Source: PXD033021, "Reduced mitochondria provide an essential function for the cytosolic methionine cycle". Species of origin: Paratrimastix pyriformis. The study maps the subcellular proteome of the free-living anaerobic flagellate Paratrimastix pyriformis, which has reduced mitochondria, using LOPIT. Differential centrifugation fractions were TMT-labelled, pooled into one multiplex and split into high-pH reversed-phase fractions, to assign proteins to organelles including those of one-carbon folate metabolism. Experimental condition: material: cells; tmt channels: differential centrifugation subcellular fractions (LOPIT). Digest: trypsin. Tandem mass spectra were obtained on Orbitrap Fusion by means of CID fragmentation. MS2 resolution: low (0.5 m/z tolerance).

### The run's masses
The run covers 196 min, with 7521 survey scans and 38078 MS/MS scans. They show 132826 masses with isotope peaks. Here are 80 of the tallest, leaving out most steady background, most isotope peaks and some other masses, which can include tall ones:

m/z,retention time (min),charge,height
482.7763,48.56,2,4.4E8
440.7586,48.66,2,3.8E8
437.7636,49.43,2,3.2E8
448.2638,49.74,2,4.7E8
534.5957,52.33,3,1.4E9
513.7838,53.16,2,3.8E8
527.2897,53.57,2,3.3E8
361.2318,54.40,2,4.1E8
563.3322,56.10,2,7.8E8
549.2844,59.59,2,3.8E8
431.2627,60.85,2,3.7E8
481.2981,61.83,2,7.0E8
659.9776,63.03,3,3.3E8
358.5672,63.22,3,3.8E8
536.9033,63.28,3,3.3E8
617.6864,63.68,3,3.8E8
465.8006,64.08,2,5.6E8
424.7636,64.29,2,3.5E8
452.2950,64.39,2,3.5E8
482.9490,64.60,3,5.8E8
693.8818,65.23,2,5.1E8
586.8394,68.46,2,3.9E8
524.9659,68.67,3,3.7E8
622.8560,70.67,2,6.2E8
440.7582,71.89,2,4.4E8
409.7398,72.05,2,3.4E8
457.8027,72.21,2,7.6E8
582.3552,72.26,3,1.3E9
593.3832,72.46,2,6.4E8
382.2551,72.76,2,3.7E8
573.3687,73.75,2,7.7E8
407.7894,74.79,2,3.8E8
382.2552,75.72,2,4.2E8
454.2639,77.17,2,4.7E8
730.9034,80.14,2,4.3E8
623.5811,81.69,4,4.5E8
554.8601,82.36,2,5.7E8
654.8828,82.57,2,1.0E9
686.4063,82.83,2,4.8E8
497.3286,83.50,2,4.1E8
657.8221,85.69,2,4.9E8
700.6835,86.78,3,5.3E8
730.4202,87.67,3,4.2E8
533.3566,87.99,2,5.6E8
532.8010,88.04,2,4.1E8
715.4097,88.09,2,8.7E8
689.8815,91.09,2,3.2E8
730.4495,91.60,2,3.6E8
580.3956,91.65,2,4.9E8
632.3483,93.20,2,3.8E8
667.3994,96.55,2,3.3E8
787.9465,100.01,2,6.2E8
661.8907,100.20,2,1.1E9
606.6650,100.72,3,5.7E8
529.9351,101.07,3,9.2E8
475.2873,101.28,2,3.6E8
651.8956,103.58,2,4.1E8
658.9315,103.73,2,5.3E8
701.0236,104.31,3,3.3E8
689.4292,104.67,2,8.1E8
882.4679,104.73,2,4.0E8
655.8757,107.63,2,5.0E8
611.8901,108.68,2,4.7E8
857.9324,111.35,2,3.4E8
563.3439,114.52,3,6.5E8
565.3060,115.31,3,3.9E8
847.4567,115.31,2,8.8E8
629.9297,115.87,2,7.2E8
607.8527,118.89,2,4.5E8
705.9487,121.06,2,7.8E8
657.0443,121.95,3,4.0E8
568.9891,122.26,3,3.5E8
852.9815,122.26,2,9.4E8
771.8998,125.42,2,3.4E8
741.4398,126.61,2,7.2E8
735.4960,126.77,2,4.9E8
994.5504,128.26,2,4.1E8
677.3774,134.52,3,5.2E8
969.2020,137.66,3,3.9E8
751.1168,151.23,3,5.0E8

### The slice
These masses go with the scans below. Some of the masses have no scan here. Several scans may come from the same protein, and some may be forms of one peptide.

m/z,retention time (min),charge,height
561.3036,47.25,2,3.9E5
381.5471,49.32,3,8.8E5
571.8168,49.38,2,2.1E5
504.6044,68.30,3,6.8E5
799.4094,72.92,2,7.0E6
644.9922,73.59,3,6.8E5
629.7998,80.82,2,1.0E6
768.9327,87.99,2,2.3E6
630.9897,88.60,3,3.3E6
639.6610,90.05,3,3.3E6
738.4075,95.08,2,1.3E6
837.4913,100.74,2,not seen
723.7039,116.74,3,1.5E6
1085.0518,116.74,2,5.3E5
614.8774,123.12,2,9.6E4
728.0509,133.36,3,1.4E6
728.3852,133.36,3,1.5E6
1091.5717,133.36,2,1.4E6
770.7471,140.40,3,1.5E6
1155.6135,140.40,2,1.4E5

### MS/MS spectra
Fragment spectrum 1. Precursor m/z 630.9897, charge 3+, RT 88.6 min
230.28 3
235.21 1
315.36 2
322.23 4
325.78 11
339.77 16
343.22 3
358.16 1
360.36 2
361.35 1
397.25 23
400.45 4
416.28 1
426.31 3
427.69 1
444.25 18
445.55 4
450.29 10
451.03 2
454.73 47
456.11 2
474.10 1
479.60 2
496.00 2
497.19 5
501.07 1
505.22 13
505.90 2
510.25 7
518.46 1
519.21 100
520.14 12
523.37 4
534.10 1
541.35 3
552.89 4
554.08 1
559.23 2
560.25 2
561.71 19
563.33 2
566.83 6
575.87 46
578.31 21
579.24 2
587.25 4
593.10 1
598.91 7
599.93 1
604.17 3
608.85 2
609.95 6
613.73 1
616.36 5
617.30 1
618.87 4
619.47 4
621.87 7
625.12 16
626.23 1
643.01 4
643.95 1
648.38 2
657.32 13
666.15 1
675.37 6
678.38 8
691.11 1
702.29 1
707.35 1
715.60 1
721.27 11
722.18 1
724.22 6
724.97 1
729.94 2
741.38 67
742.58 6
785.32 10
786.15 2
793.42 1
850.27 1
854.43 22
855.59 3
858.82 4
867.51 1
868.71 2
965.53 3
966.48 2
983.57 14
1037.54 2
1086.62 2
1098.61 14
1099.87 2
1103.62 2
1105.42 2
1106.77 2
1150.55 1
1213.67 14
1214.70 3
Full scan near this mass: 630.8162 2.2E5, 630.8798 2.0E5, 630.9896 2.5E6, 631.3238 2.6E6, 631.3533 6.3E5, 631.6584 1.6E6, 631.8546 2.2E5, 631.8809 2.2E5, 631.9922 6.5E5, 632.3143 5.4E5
Likeliest peptide: [TMT6plex]-LTPHDDEIYQQFR
Certainty: 0.99
From: Polysaccharide biosynthesis domain-containing protein (PAPYR_4281, A0ABQ8UM80)
Assigned peaks:
* 322.23 = y2
* 450.29 = y3
* 578.31 = y4
* 741.38 = y5
* 854.43 = y6
* 983.57 = y7
* 1098.61 = y8
* 1213.67 = y9
* 343.22 = b1
* 444.25 = b2
* 541.35 = b3
* 678.38 = b4
* 339.77 = b4²⁺
* 397.25 = b5²⁺
* 454.73 = b6²⁺
* 519.21 = b7²⁺
* 575.87 = b8²⁺
* 657.32 = b9²⁺
* 721.27 = b10²⁺
* 785.32 = b11²⁺
* 965.53 = y7-H2O
* 426.31 = b2-H2O
* 523.37 = b3-H2O
* 566.83 = b8-H2O²⁺
* 648.38 = b9-H2O²⁺
* 625.12 = precursor-H2O³⁺
* 579.24 = y4+i
* 742.58 = y5+i
* 855.59 = y6+i
* 966.48 = y7-H2O+i
* 1214.70 = y9+i

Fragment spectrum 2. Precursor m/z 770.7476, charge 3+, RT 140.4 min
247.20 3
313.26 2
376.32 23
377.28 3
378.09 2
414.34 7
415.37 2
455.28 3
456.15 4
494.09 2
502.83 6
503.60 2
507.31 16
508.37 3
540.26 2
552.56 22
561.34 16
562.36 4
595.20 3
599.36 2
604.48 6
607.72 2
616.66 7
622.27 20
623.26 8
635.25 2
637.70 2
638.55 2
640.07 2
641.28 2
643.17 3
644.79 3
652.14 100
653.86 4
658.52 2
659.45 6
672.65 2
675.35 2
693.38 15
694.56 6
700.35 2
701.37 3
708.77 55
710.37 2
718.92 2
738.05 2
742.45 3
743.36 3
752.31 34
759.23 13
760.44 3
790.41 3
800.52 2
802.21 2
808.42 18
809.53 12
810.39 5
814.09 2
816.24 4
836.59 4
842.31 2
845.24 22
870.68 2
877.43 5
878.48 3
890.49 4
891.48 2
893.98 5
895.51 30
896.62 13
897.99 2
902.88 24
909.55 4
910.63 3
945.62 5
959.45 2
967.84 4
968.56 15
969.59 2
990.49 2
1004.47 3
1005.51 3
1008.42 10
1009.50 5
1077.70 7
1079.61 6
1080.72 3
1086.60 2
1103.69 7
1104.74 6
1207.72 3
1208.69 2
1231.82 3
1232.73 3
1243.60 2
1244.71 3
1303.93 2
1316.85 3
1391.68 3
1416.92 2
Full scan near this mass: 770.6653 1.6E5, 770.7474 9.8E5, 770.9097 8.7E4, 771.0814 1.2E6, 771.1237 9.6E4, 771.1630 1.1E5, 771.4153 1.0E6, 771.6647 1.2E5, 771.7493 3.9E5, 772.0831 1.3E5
Likeliest peptide: [TMT6plex]-AIFPTMNVQALSDADMK[TMT6plex]
Certainty: 0.99
From: Polysaccharide biosynthesis domain-containing protein (PAPYR_4281, A0ABQ8UM80)
Assigned peaks:
* 376.32 = y1
* 507.31 = y2
* 622.27 = y3
* 693.38 = y4
* 808.42 = y5
* 895.51 = y6
* 1008.42 = y7
* 1079.61 = y8
* 1207.72 = y9
* 653.86 = y10²⁺
* 414.34 = b2
* 561.34 = b3
* 890.49 = b6
* 1004.47 = b7
* 1103.69 = b8
* 552.56 = b8²⁺
* 652.14 = b10²⁺
* 708.77 = b11²⁺
* 752.31 = b12²⁺
* 845.24 = b14²⁺
* 902.88 = b15²⁺
* 675.35 = y4-H2O
* 790.41 = y5-H2O
* 877.43 = y6-H2O
* 377.28 = y1+i
* 415.37 = b2+i
* 508.37 = y2+i
* 562.36 = b3+i
* 623.26 = y3+i
* 694.56 = y4+i
* 891.48 = b6+i
* 896.62 = y6+i
* 1009.50 = y7+i
* 1080.72 = y8+i
* 1208.69 = y9+i

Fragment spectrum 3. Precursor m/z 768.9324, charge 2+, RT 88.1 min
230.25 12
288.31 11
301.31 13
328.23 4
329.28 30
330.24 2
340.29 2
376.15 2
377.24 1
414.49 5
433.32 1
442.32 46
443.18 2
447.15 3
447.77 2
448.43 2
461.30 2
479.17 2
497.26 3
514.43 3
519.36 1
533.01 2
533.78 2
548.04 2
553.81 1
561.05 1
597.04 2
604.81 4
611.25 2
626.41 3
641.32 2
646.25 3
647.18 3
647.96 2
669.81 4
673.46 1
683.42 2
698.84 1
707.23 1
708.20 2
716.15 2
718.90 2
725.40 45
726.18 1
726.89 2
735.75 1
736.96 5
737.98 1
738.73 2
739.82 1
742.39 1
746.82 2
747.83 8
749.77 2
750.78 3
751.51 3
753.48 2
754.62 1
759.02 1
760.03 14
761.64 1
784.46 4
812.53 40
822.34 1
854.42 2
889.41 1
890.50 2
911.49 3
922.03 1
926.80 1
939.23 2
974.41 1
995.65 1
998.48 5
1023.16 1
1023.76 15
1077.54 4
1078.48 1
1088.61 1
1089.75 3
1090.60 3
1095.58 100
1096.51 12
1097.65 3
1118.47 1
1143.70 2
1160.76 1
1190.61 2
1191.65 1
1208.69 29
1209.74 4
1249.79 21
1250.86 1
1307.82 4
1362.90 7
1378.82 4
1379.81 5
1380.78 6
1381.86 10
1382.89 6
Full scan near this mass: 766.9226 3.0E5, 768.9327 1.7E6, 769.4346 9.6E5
Likeliest peptide: [TMT6plex]-VLPSGEPNPELR
Certainty: 0.99
From: Bromodomain and PHD finger-containing protein 1 (PAPYR_6106, A0ABQ8UI98)
Assigned peaks:
* 288.31 = y2
* 514.43 = y4
* 725.40 = y6
* 911.49 = y8
* 998.48 = y9
* 1095.58 = y10
* 1208.69 = y11
* 329.28 = b1
* 442.32 = b2
* 626.41 = b4
* 812.53 = b6
* 1023.76 = b8
* 1249.79 = b10
* 1362.90 = b11
* 497.26 = y4-NH3
* 1077.54 = y10-H2O
* 301.31 = a1
* 414.49 = a2
* 784.46 = a6
* 760.03 = precursor-H2O²⁺
* 443.18 = b2+i
* 1078.48 = y10-H2O+i
* 1096.51 = y10+i
* 1209.74 = y11+i
* 1250.86 = b10+i

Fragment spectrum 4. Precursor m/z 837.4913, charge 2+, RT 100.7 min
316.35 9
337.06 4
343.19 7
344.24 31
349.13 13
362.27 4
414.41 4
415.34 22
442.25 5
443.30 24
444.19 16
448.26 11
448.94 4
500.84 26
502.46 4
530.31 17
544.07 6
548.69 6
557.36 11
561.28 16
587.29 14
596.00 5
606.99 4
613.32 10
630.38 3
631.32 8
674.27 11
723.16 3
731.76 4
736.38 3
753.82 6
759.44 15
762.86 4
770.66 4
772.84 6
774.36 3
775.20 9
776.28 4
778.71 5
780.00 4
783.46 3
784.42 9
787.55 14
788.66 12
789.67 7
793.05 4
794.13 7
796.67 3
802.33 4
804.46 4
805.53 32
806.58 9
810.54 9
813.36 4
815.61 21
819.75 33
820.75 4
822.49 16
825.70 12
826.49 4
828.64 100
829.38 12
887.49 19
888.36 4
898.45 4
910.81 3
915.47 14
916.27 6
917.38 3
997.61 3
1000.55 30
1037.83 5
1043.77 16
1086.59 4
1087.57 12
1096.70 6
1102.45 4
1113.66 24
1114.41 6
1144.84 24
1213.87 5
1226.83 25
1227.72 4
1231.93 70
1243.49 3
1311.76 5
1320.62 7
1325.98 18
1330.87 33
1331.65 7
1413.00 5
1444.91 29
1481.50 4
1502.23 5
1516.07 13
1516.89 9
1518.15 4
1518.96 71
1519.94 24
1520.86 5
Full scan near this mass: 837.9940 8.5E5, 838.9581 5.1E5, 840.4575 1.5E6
Likeliest peptide: [TMT6plex]-NVSTQQLLLVSSR
Certainty: 0.99
From: Nudix hydrolase domain-containing protein (PAPYR_3430, A0ABQ8USA1)
Assigned peaks:
* 349.13 = y3
* 448.26 = y4
* 561.28 = y5
* 674.27 = y6
* 787.55 = y7
* 915.47 = y8
* 1043.77 = y9
* 1144.84 = y10
* 1231.93 = y11
* 1330.87 = y12
* 344.24 = b1
* 443.30 = b2
* 530.31 = b3
* 631.32 = b4
* 759.44 = b5
* 887.49 = b6
* 1000.55 = b7
* 1113.66 = b8
* 1226.83 = b9
* 1325.98 = b10
* 1413.00 = b11
* 613.32 = b4-H2O
* 1096.70 = b8-NH3
* 316.35 = a1
* 415.34 = a2
* 502.46 = a3
* 828.64 = precursor-H2O²⁺
* 888.36 = b6+i
* 916.27 = y8+i
* 1227.72 = b9+i

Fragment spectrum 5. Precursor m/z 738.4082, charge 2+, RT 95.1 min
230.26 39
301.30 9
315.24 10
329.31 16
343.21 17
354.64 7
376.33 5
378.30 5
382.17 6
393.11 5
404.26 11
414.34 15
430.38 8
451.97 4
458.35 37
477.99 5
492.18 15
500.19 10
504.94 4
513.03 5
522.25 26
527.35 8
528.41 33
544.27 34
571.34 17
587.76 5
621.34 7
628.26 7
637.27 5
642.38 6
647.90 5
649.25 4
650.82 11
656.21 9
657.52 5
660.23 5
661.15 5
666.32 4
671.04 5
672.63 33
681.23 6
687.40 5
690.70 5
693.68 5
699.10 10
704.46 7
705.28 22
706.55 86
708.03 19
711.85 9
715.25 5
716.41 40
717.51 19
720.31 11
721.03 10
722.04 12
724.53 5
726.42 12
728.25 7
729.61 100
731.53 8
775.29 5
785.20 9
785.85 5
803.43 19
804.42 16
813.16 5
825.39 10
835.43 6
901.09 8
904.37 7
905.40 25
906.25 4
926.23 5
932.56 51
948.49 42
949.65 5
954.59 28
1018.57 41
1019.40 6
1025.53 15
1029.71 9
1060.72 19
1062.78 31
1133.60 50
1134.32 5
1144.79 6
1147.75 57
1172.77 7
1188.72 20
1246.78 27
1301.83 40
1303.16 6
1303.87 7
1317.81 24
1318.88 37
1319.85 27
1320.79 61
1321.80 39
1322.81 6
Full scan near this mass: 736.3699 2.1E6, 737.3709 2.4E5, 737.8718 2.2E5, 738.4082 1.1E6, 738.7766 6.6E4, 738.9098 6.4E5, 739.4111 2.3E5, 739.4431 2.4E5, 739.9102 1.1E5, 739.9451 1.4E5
Likeliest peptide: [TMT6plex]-VELTMEQQLR
Certainty: 0.99
From: Heterotrimeric G-protein (PAPYR_466, A0ABQ8UWC7)
Assigned peaks:
* 544.27 = y4
* 905.40 = y7
* 1018.57 = y8
* 1147.75 = y9
* 329.31 = b1
* 458.35 = b2
* 571.34 = b3
* 672.63 = b4
* 803.43 = b5
* 932.56 = b6
* 1060.72 = b7
* 1188.72 = b8
* 1301.83 = b9
* 527.35 = y4-NH3
* 301.30 = a1
* 430.38 = a2
* 729.61 = precursor-H2O²⁺
* 906.25 = y7+i
* 1019.40 = y8+i

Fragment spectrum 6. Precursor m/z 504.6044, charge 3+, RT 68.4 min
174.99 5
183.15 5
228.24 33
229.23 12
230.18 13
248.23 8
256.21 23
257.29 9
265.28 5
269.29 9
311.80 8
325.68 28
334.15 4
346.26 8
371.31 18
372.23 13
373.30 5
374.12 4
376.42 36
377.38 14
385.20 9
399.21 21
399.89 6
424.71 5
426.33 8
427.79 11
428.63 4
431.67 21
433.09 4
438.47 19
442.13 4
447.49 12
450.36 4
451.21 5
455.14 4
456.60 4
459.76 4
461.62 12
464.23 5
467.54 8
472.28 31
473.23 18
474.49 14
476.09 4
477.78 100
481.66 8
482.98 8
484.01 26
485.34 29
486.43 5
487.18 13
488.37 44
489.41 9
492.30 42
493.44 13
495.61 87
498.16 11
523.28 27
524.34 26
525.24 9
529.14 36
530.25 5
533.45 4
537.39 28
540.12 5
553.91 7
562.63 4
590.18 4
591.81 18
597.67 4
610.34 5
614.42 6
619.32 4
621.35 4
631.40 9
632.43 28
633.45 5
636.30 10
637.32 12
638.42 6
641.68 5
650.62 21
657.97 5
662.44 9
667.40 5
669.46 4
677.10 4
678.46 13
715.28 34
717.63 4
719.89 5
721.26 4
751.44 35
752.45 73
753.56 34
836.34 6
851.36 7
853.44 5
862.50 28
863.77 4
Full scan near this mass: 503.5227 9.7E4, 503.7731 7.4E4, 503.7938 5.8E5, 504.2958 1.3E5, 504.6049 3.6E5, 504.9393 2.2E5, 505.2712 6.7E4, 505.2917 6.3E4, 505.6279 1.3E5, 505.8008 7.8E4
Likeliest peptide: [TMT6plex]-AHVLFGEPC[Carbamidomethyl]PR
Certainty: 0.98
From: Alpha-glucosidase 2 (PAPYR_2703, A0ABQ8UNW1)
Assigned peaks:
* 529.14 = y4
* 715.28 = y6
* 862.50 = y7
* 431.67 = y7²⁺
* 488.37 = y8²⁺
* 438.47 = b2
* 537.39 = b3
* 269.29 = b3²⁺
* 650.62 = b4
* 427.79 = b6²⁺
* 492.30 = b7²⁺
* 669.46 = b10²⁺
* 632.43 = b4-H2O
* 530.25 = y4+i
* 633.45 = b4-H2O+i

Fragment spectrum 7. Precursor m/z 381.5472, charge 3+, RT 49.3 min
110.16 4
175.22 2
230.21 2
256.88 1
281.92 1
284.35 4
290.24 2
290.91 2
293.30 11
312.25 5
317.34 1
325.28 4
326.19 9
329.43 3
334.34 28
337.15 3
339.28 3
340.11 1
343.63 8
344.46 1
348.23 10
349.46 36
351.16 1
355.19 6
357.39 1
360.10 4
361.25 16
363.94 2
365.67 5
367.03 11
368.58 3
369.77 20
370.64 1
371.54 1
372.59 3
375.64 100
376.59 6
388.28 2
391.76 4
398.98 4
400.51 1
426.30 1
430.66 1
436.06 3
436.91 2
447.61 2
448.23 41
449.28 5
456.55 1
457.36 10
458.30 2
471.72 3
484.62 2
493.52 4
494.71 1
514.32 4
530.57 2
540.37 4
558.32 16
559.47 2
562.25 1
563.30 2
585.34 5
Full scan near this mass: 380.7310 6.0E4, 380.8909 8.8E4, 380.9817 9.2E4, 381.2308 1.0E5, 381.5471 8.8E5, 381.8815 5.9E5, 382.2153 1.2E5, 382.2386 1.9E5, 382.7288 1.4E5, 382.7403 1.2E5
Likeliest peptide: [TMT6plex]-LNTHSWR
Certainty: 0.99
From: LBP / BPI / CETP family (PAPYR_11343, A0ABQ8U412)
Assigned peaks:
* 175.22 = y1
* 361.25 = y2
* 448.23 = y3
* 585.34 = y4
* 293.30 = y4²⁺
* 457.36 = b2
* 558.32 = b3
* 348.23 = b4²⁺
* 540.37 = b3-H2O
* 375.64 = precursor-H2O³⁺
* 110.16 = H immonium
* 449.28 = y3+i
* 458.30 = b2+i
* 559.47 = b3+i

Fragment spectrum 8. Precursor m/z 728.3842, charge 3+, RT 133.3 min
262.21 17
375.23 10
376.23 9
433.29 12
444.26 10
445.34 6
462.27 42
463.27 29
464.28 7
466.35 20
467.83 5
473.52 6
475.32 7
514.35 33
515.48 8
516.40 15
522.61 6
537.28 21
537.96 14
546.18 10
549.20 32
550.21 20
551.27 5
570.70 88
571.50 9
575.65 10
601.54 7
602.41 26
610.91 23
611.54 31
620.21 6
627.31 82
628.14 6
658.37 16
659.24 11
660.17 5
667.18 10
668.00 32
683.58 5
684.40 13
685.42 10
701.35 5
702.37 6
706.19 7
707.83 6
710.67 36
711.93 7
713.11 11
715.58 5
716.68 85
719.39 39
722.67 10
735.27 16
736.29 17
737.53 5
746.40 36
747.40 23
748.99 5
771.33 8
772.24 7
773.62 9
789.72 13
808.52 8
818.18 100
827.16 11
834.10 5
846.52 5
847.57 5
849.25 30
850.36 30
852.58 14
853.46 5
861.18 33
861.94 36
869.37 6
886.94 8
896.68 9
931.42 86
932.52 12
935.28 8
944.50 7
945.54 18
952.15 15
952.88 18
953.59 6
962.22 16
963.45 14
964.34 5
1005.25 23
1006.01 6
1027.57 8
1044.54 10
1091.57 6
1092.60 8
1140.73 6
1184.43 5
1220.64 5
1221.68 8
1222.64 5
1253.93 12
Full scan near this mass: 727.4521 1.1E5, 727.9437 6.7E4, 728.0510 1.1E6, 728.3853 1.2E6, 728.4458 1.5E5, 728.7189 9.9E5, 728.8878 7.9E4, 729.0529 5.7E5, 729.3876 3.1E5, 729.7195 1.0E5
Likeliest peptide: [TMT6plex]-TLASGSPTFEIN[Deamidated]WSSLSR
Certainty: 0.80
Could also be: [TMT6plex]-TLASGSPTFEINWSSLSR with an M+1 precursor 0.10
The extra dalton could be deamidation or an isotope peak.
From: Zeta toxin (PAPYR_9792, A0ABQ8U7K6)
Assigned peaks, taking the likeliest candidate:
* 262.21 = y2
* 375.23 = y3
* 462.27 = y4
* 549.20 = y5
* 735.27 = y6
* 850.36 = y7
* 963.45 = y8
* 1092.60 = y9
* 620.21 = y10²⁺
* 719.39 = y12²⁺
* 444.26 = b2
* 602.41 = b4
* 746.40 = b6
* 944.50 = b8
* 1091.57 = b9
* 1220.64 = b10
* 610.91 = b10²⁺
* 818.18 = b13²⁺
* 861.18 = b14²⁺
* 1005.25 = b17²⁺
* 537.28 = b9-H2O²⁺
* 658.37 = b11-H2O²⁺
* 852.58 = b14-H2O²⁺
* 722.67 = precursor-H2O³⁺
* 964.34 = y8+i

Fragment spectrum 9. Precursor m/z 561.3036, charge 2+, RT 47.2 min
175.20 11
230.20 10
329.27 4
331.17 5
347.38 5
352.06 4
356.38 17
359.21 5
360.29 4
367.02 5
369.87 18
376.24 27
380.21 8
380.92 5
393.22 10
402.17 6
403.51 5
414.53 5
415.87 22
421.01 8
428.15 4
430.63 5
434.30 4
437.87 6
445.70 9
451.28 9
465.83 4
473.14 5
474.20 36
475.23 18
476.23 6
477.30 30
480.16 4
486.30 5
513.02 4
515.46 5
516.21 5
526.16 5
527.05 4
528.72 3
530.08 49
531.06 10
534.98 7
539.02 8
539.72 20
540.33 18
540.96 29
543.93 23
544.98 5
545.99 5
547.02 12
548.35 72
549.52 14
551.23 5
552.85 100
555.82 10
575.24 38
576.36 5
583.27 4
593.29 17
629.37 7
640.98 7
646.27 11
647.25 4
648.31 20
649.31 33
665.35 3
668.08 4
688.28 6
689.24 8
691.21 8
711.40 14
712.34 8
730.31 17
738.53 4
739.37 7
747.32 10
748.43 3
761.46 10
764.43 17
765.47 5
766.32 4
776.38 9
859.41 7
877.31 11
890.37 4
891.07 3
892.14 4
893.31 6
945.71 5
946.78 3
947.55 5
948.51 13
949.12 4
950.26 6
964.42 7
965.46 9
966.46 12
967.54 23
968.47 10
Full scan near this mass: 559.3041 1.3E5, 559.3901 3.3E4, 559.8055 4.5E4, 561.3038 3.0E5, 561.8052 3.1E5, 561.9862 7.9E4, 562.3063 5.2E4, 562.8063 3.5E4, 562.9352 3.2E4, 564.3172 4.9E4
Likeliest peptide: no peptide assigned

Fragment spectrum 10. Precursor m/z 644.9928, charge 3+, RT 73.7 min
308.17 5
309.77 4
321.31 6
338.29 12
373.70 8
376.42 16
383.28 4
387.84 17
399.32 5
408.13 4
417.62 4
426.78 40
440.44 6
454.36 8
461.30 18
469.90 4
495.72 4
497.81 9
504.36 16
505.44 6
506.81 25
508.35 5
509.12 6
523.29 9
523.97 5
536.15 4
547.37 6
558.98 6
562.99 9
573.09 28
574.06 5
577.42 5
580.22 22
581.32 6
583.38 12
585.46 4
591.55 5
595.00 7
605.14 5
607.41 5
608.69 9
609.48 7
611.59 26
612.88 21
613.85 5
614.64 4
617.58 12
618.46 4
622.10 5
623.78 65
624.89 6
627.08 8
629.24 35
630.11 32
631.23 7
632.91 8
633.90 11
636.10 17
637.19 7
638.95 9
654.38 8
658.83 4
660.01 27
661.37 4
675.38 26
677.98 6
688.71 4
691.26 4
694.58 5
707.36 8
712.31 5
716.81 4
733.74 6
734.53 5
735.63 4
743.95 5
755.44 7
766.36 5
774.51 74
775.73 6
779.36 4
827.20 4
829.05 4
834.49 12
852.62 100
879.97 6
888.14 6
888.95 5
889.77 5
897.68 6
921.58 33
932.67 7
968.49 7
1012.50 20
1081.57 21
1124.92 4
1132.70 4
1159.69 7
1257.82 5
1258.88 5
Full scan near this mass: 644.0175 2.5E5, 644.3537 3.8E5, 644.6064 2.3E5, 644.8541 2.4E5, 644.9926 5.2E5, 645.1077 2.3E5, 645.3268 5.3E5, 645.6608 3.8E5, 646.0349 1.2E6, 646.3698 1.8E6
Likeliest peptide: [TMT6plex]-VAM[Oxidation]AGVFC[Carbamidomethyl]PTAEAAHR
Certainty: 0.99
From: Zeta toxin (PAPYR_9792, A0ABQ8U7K6)
Assigned peaks:
* 383.28 = y3
* 454.36 = y4
* 583.38 = y5
* 654.38 = y6
* 755.44 = y7
* 852.62 = y8
* 426.78 = y8²⁺
* 1012.50 = y9
* 506.81 = y9²⁺
* 580.22 = y10²⁺
* 547.37 = b3
* 675.38 = b5
* 774.51 = b6
* 921.58 = b7
* 461.30 = b7²⁺
* 1081.57 = b8
* 879.97 = b15²⁺
* 834.49 = y8-H2O
* 497.81 = y9-H2O²⁺
* 338.29 = y9³⁺ or b5²⁺

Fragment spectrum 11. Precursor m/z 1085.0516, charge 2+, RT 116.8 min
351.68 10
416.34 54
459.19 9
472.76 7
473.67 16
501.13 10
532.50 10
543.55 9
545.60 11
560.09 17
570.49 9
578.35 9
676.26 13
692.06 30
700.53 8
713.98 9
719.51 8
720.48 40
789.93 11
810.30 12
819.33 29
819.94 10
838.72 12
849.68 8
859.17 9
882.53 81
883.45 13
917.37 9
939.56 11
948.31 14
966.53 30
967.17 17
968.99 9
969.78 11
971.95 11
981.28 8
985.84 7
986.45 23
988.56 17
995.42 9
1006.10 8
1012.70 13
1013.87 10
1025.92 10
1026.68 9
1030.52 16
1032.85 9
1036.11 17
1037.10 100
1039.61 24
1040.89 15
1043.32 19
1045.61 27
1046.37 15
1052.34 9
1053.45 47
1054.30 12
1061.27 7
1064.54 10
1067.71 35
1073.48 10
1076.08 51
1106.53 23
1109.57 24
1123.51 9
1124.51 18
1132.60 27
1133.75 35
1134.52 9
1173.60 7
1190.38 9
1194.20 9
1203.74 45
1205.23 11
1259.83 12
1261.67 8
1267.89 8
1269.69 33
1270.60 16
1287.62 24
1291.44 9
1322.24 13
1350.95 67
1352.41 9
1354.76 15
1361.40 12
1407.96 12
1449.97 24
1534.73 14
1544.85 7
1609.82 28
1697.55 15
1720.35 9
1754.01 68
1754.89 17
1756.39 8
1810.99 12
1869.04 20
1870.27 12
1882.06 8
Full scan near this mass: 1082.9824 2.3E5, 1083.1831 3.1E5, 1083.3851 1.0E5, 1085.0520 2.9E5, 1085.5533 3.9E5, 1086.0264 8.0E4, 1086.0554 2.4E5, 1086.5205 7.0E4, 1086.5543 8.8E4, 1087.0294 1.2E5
Likeliest peptide: [TMT6plex]-ADGSC[Carbamidomethyl]VFASYPNQALALR
Certainty: 0.99
From: Alpha-glucosidase 2 (PAPYR_2703, A0ABQ8UNW1)
Assigned peaks:
* 543.55 = y5
* 882.53 = y8
* 1045.61 = y9
* 1132.60 = y10
* 1203.74 = y11
* 1350.95 = y12
* 1449.97 = y13
* 1754.01 = y16
* 1869.04 = y17
* 416.34 = b2
* 720.48 = b5
* 819.33 = b6
* 966.53 = b7
* 1124.51 = b9
* 1287.62 = b10
* 1810.99 = b15
* 1882.06 = b16
* 1106.53 = b9-H2O
* 1269.69 = b10-H2O
* 532.50 = a4
* 1609.82 = y14 or b13-NH3
* 1076.08 = precursor-H2O²⁺
* 883.45 = y8+i
* 1270.60 = b10-H2O+i
* 1754.89 = y16+i

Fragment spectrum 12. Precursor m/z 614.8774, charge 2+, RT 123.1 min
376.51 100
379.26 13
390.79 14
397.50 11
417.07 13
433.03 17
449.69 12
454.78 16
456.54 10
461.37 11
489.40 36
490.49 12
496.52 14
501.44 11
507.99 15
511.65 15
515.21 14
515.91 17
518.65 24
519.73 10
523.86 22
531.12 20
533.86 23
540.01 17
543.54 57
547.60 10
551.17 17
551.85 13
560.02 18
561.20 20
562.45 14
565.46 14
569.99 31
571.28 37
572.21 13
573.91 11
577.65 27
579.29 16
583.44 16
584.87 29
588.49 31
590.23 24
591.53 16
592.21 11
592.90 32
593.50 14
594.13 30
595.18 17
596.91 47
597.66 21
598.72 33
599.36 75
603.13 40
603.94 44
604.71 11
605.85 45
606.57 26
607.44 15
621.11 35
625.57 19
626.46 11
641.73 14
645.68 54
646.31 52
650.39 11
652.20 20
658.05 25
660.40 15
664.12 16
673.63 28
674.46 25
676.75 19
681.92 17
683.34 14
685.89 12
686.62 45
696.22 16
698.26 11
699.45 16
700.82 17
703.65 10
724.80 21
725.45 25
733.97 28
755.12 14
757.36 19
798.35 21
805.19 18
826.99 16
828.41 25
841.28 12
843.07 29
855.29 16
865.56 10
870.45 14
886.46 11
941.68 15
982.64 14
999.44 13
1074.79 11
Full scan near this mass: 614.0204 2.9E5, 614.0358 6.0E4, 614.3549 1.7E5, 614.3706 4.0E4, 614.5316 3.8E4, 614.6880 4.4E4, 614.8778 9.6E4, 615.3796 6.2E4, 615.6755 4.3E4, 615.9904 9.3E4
Likeliest peptide: [TMT6plex]-LLDDALALR
Certainty: 0.90
From: Zeta toxin (PAPYR_9792, A0ABQ8U7K6)
Assigned peaks:
* 543.54 = y5
* 886.46 = y8
* 456.54 = b2
* 571.28 = b3
* 686.62 = b4
* 757.36 = b5
* 870.45 = b6
* 941.68 = b7
* 605.85 = precursor-H2O²⁺
* 572.21 = b3+i

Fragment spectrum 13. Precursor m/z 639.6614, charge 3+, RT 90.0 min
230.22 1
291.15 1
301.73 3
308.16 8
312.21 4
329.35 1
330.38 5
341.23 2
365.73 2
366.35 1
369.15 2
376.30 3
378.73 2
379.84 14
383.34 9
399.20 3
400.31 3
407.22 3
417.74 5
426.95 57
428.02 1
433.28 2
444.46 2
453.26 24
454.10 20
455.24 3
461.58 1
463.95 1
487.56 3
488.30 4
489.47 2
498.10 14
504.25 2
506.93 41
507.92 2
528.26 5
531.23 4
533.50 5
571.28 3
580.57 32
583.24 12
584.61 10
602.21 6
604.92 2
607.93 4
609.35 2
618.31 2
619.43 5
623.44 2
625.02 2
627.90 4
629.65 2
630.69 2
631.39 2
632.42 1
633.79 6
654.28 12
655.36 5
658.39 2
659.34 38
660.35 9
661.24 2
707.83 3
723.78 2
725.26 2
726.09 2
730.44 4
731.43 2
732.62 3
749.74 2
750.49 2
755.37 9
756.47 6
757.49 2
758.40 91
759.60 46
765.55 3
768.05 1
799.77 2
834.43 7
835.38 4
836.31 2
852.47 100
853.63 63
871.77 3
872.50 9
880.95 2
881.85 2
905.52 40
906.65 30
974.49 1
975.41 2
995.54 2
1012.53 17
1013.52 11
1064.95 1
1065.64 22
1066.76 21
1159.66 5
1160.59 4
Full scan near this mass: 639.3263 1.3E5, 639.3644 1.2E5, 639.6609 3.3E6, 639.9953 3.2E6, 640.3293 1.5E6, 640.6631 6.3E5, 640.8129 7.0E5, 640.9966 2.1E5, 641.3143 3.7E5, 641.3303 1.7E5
Against scan 10, this peptide measures about 15.99 Da lighter. Shared peaks include that scan's y5, y6, y7, y8, y8²⁺, y9, y9²⁺ and y10²⁺. Shifted by that mass, divided by the ion's charge: scan 10's b3 to 531.23, b5 to 659.34, b6 to 758.40, b7 to 905.52, b7²⁺ to 453.26.
Likeliest peptide: [TMT6plex]-VAMAGVFC[Carbamidomethyl]PTAEAAHR
Certainty: 0.99
From: Zeta toxin (PAPYR_9792, A0ABQ8U7K6)
Assigned peaks:
* 312.21 = y2
* 383.34 = y3
* 583.24 = y5
* 654.28 = y6
* 755.37 = y7
* 852.47 = y8
* 426.95 = y8²⁺
* 1012.53 = y9
* 506.93 = y9²⁺
* 1159.66 = y10
* 580.57 = y10²⁺
* 658.39 = y12²⁺
* 531.23 = b3
* 659.34 = b5
* 758.40 = b6
* 379.84 = b6²⁺
* 905.52 = b7
* 453.26 = b7²⁺
* 1065.64 = b8
* 834.43 = y8-H2O
* 631.39 = a5
* 730.44 = a6
* 655.36 = y6+i
* 660.35 = b5+i
* 853.63 = y8+i
* 906.65 = b7+i
* 1013.52 = y9+i
* 1160.59 = y10+i

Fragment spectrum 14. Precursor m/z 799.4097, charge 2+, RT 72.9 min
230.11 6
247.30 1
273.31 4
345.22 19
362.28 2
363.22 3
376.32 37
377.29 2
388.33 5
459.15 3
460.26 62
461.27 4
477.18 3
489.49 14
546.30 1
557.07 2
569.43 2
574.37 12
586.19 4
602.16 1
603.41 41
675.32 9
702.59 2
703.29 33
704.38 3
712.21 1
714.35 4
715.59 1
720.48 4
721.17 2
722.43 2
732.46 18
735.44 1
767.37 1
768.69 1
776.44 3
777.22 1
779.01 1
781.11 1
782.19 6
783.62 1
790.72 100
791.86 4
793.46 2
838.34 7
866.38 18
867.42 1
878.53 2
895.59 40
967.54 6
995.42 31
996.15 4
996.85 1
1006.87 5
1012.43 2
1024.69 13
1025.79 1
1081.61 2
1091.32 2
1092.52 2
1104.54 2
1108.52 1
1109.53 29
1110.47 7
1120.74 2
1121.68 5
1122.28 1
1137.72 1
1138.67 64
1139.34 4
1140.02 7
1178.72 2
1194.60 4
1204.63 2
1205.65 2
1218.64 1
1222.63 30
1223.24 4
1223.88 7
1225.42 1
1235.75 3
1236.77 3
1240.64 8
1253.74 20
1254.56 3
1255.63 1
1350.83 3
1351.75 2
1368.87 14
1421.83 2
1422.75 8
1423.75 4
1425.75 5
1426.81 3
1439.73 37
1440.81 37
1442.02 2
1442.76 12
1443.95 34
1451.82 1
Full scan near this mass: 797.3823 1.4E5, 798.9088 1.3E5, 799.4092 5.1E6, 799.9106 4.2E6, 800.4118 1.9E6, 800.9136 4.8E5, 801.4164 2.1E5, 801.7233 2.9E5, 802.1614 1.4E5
Likeliest peptide: [TMT6plex]-DDNEYENIK[TMT6plex]
Certainty: 0.99
From: Zeta toxin (PAPYR_9792, A0ABQ8U7K6)
Assigned peaks:
* 376.32 = y1
* 489.49 = y2
* 603.41 = y3
* 732.46 = y4
* 895.59 = y5
* 1024.69 = y6
* 1138.67 = y7
* 1253.74 = y8
* 345.22 = b1
* 460.26 = b2
* 574.37 = b3
* 703.29 = b4
* 866.38 = b5
* 995.42 = b6
* 1109.53 = b7
* 1222.63 = b8
* 1121.68 = y7-NH3
* 1235.75 = y8-H2O
* 1092.52 = b7-NH3
* 1204.63 = b8-H2O
* 1205.65 = b8-NH3
* 675.32 = a4
* 967.54 = a6
* 1194.60 = a8
* 790.72 = precursor-H2O²⁺
* 377.29 = y1+i
* 461.27 = b2+i
* 704.38 = b4+i
* 867.42 = b5+i
* 1025.79 = y6+i
* 1110.47 = b7+i
* 1236.77 = y8-H2O+i
* 1254.56 = y8+i

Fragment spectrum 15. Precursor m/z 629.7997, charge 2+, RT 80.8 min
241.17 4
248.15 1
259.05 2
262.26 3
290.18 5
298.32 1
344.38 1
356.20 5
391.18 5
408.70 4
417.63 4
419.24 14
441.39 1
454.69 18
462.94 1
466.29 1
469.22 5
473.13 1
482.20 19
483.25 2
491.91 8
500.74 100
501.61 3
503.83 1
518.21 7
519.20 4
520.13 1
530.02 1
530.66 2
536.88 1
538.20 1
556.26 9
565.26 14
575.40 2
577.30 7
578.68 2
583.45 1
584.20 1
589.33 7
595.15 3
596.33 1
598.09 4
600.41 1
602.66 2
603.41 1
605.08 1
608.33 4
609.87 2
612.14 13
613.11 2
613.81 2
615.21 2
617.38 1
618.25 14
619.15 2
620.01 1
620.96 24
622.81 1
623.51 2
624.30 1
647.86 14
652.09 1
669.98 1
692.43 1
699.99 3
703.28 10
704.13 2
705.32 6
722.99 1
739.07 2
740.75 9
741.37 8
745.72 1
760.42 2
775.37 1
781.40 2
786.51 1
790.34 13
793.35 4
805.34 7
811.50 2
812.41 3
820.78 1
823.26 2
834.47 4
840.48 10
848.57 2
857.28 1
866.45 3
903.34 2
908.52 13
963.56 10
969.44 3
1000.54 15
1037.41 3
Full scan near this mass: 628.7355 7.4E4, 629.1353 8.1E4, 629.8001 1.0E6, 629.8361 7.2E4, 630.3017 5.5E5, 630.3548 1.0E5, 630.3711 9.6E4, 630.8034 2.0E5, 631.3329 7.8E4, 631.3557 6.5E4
Likeliest peptide: [Acetyl]-SEPLSNAVEDR
Certainty: 0.99
From: Alpha-glucosidase 2 (PAPYR_2703, A0ABQ8UNW1)
Assigned peaks:
* 290.18 = y2
* 419.24 = y3
* 518.21 = y4
* 589.33 = y5
* 703.28 = y6
* 790.34 = y7
* 1000.54 = y9
* 500.74 = y9²⁺
* 565.26 = y10²⁺
* 356.20 = b3
* 469.22 = b4
* 556.26 = b5
* 741.37 = b7
* 840.48 = b8
* 969.44 = b9
* 491.91 = y9-H2O²⁺
* 241.17 = b2-H2O
* 812.41 = a8
* 620.96 = precursor-H2O²⁺
* 704.13 = y6+i

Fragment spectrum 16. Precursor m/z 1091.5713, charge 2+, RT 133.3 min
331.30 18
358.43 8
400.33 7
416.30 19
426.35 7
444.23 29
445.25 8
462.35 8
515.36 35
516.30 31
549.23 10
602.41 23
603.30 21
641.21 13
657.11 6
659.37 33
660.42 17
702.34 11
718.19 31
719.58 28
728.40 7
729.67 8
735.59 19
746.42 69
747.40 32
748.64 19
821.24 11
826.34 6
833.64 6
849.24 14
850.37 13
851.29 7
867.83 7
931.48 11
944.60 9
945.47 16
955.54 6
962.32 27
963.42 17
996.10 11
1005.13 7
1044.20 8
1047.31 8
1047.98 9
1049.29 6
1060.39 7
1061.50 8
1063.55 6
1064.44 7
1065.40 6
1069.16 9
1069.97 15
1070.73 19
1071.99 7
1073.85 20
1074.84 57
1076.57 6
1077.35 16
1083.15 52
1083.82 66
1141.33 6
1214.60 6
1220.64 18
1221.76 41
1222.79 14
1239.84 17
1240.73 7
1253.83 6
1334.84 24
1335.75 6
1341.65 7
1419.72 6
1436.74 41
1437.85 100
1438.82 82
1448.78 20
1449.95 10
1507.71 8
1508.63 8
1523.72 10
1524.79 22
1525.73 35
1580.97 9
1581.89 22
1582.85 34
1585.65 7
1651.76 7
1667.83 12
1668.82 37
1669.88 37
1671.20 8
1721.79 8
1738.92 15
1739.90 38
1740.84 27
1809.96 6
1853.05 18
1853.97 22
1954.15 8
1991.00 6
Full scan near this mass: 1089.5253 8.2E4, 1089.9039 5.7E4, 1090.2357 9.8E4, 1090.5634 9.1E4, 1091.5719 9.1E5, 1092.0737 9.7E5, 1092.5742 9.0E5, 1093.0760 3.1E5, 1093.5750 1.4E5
Likeliest peptide: [TMT6plex]-TLASGSPTFEINWSSLSR
Certainty: 0.99
From: Zeta toxin (PAPYR_9792, A0ABQ8U7K6)
Assigned peaks:
* 462.35 = y4
* 549.23 = y5
* 1436.74 = y12
* 1523.72 = y13
* 1667.83 = y15
* 1738.92 = y16
* 331.30 = b1
* 515.36 = b3
* 602.41 = b4
* 659.37 = b5
* 746.42 = b6
* 944.60 = b8
* 1220.64 = b10
* 945.47 = y8-NH3
* 1721.79 = y16-NH3
* 426.35 = b2-H2O
* 728.40 = b6-H2O
* 1991.00 = b17-NH3
* 416.30 = a2
* 1063.55 = a9
* 444.23 = b2 or y4-H2O
* 660.42 = b5+i
* 747.40 = b6+i

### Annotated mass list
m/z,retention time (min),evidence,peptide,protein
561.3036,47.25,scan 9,unassigned,-
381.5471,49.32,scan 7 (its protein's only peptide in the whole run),[TMT6plex]-LNTHSWR,LBP / BPI / CETP family (A0ABQ8U412) (rests on one peptide)
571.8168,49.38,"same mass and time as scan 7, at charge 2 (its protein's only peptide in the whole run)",[TMT6plex]-LNTHSWR,LBP / BPI / CETP family (A0ABQ8U412) (rests on one peptide)
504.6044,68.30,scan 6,[TMT6plex]-AHVLFGEPC[Carbamidomethyl]PR,Alpha-glucosidase 2 (A0ABQ8UNW1)
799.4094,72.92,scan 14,[TMT6plex]-DDNEYENIK[TMT6plex],Zeta toxin (A0ABQ8U7K6)
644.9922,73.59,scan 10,[TMT6plex]-VAM[Oxidation]AGVFC[Carbamidomethyl]PTAEAAHR,Zeta toxin (A0ABQ8U7K6)
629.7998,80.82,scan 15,[Acetyl]-SEPLSNAVEDR,Alpha-glucosidase 2 (A0ABQ8UNW1)
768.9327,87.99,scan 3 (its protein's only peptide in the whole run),[TMT6plex]-VLPSGEPNPELR,Bromodomain and PHD finger-containing protein 1 (A0ABQ8UI98) (rests on one peptide)
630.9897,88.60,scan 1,[TMT6plex]-LTPHDDEIYQQFR,Polysaccharide biosynthesis domain-containing protein (A0ABQ8UM80)
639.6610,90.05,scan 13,[TMT6plex]-VAMAGVFC[Carbamidomethyl]PTAEAAHR,Zeta toxin (A0ABQ8U7K6)
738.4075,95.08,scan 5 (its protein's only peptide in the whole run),[TMT6plex]-VELTMEQQLR,Heterotrimeric G-protein (A0ABQ8UWC7) (rests on one peptide)
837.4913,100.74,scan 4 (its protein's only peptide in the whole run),[TMT6plex]-NVSTQQLLLVSSR,Nudix hydrolase domain-containing protein (A0ABQ8USA1) (rests on one peptide)
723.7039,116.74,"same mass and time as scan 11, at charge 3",[TMT6plex]-ADGSC[Carbamidomethyl]VFASYPNQALALR,Alpha-glucosidase 2 (A0ABQ8UNW1)
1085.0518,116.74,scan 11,[TMT6plex]-ADGSC[Carbamidomethyl]VFASYPNQALALR,Alpha-glucosidase 2 (A0ABQ8UNW1)
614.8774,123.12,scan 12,[TMT6plex]-LLDDALALR,Zeta toxin (A0ABQ8U7K6)
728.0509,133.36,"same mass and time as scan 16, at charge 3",[TMT6plex]-TLASGSPTFEINWSSLSR,Zeta toxin (A0ABQ8U7K6)
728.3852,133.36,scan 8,[TMT6plex]-TLASGSPTFEIN[Deamidated]WSSLSR (uncertain),Zeta toxin (A0ABQ8U7K6)
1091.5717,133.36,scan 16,[TMT6plex]-TLASGSPTFEINWSSLSR,Zeta toxin (A0ABQ8U7K6)
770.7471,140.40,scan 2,[TMT6plex]-AIFPTMNVQALSDADMK[TMT6plex],Polysaccharide biosynthesis domain-containing protein (A0ABQ8UM80)
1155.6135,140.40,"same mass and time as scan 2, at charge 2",[TMT6plex]-AIFPTMNVQALSDADMK[TMT6plex],Polysaccharide biosynthesis domain-containing protein (A0ABQ8UM80)

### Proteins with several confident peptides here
- Scans 1 and 2: 2 peptides of Polysaccharide biosynthesis domain-containing protein (PAPYR_4281, A0ABQ8UM80). These scans cover residues 102-131 of its 202 residues.
- Scans 6, 11 and 15: 3 peptides of Alpha-glucosidase 2 (PAPYR_2703, A0ABQ8UNW1). These scans cover residues 2-12, 113-130 and 230-240 of its 905 residues.
- Scans 8, 10, 12, 13, 14 and 16: 4 peptides of Zeta toxin (PAPYR_9792, A0ABQ8U7K6). These scans cover residues 17-25, 109-117, 146-161 and 222-239 of its 327 residues.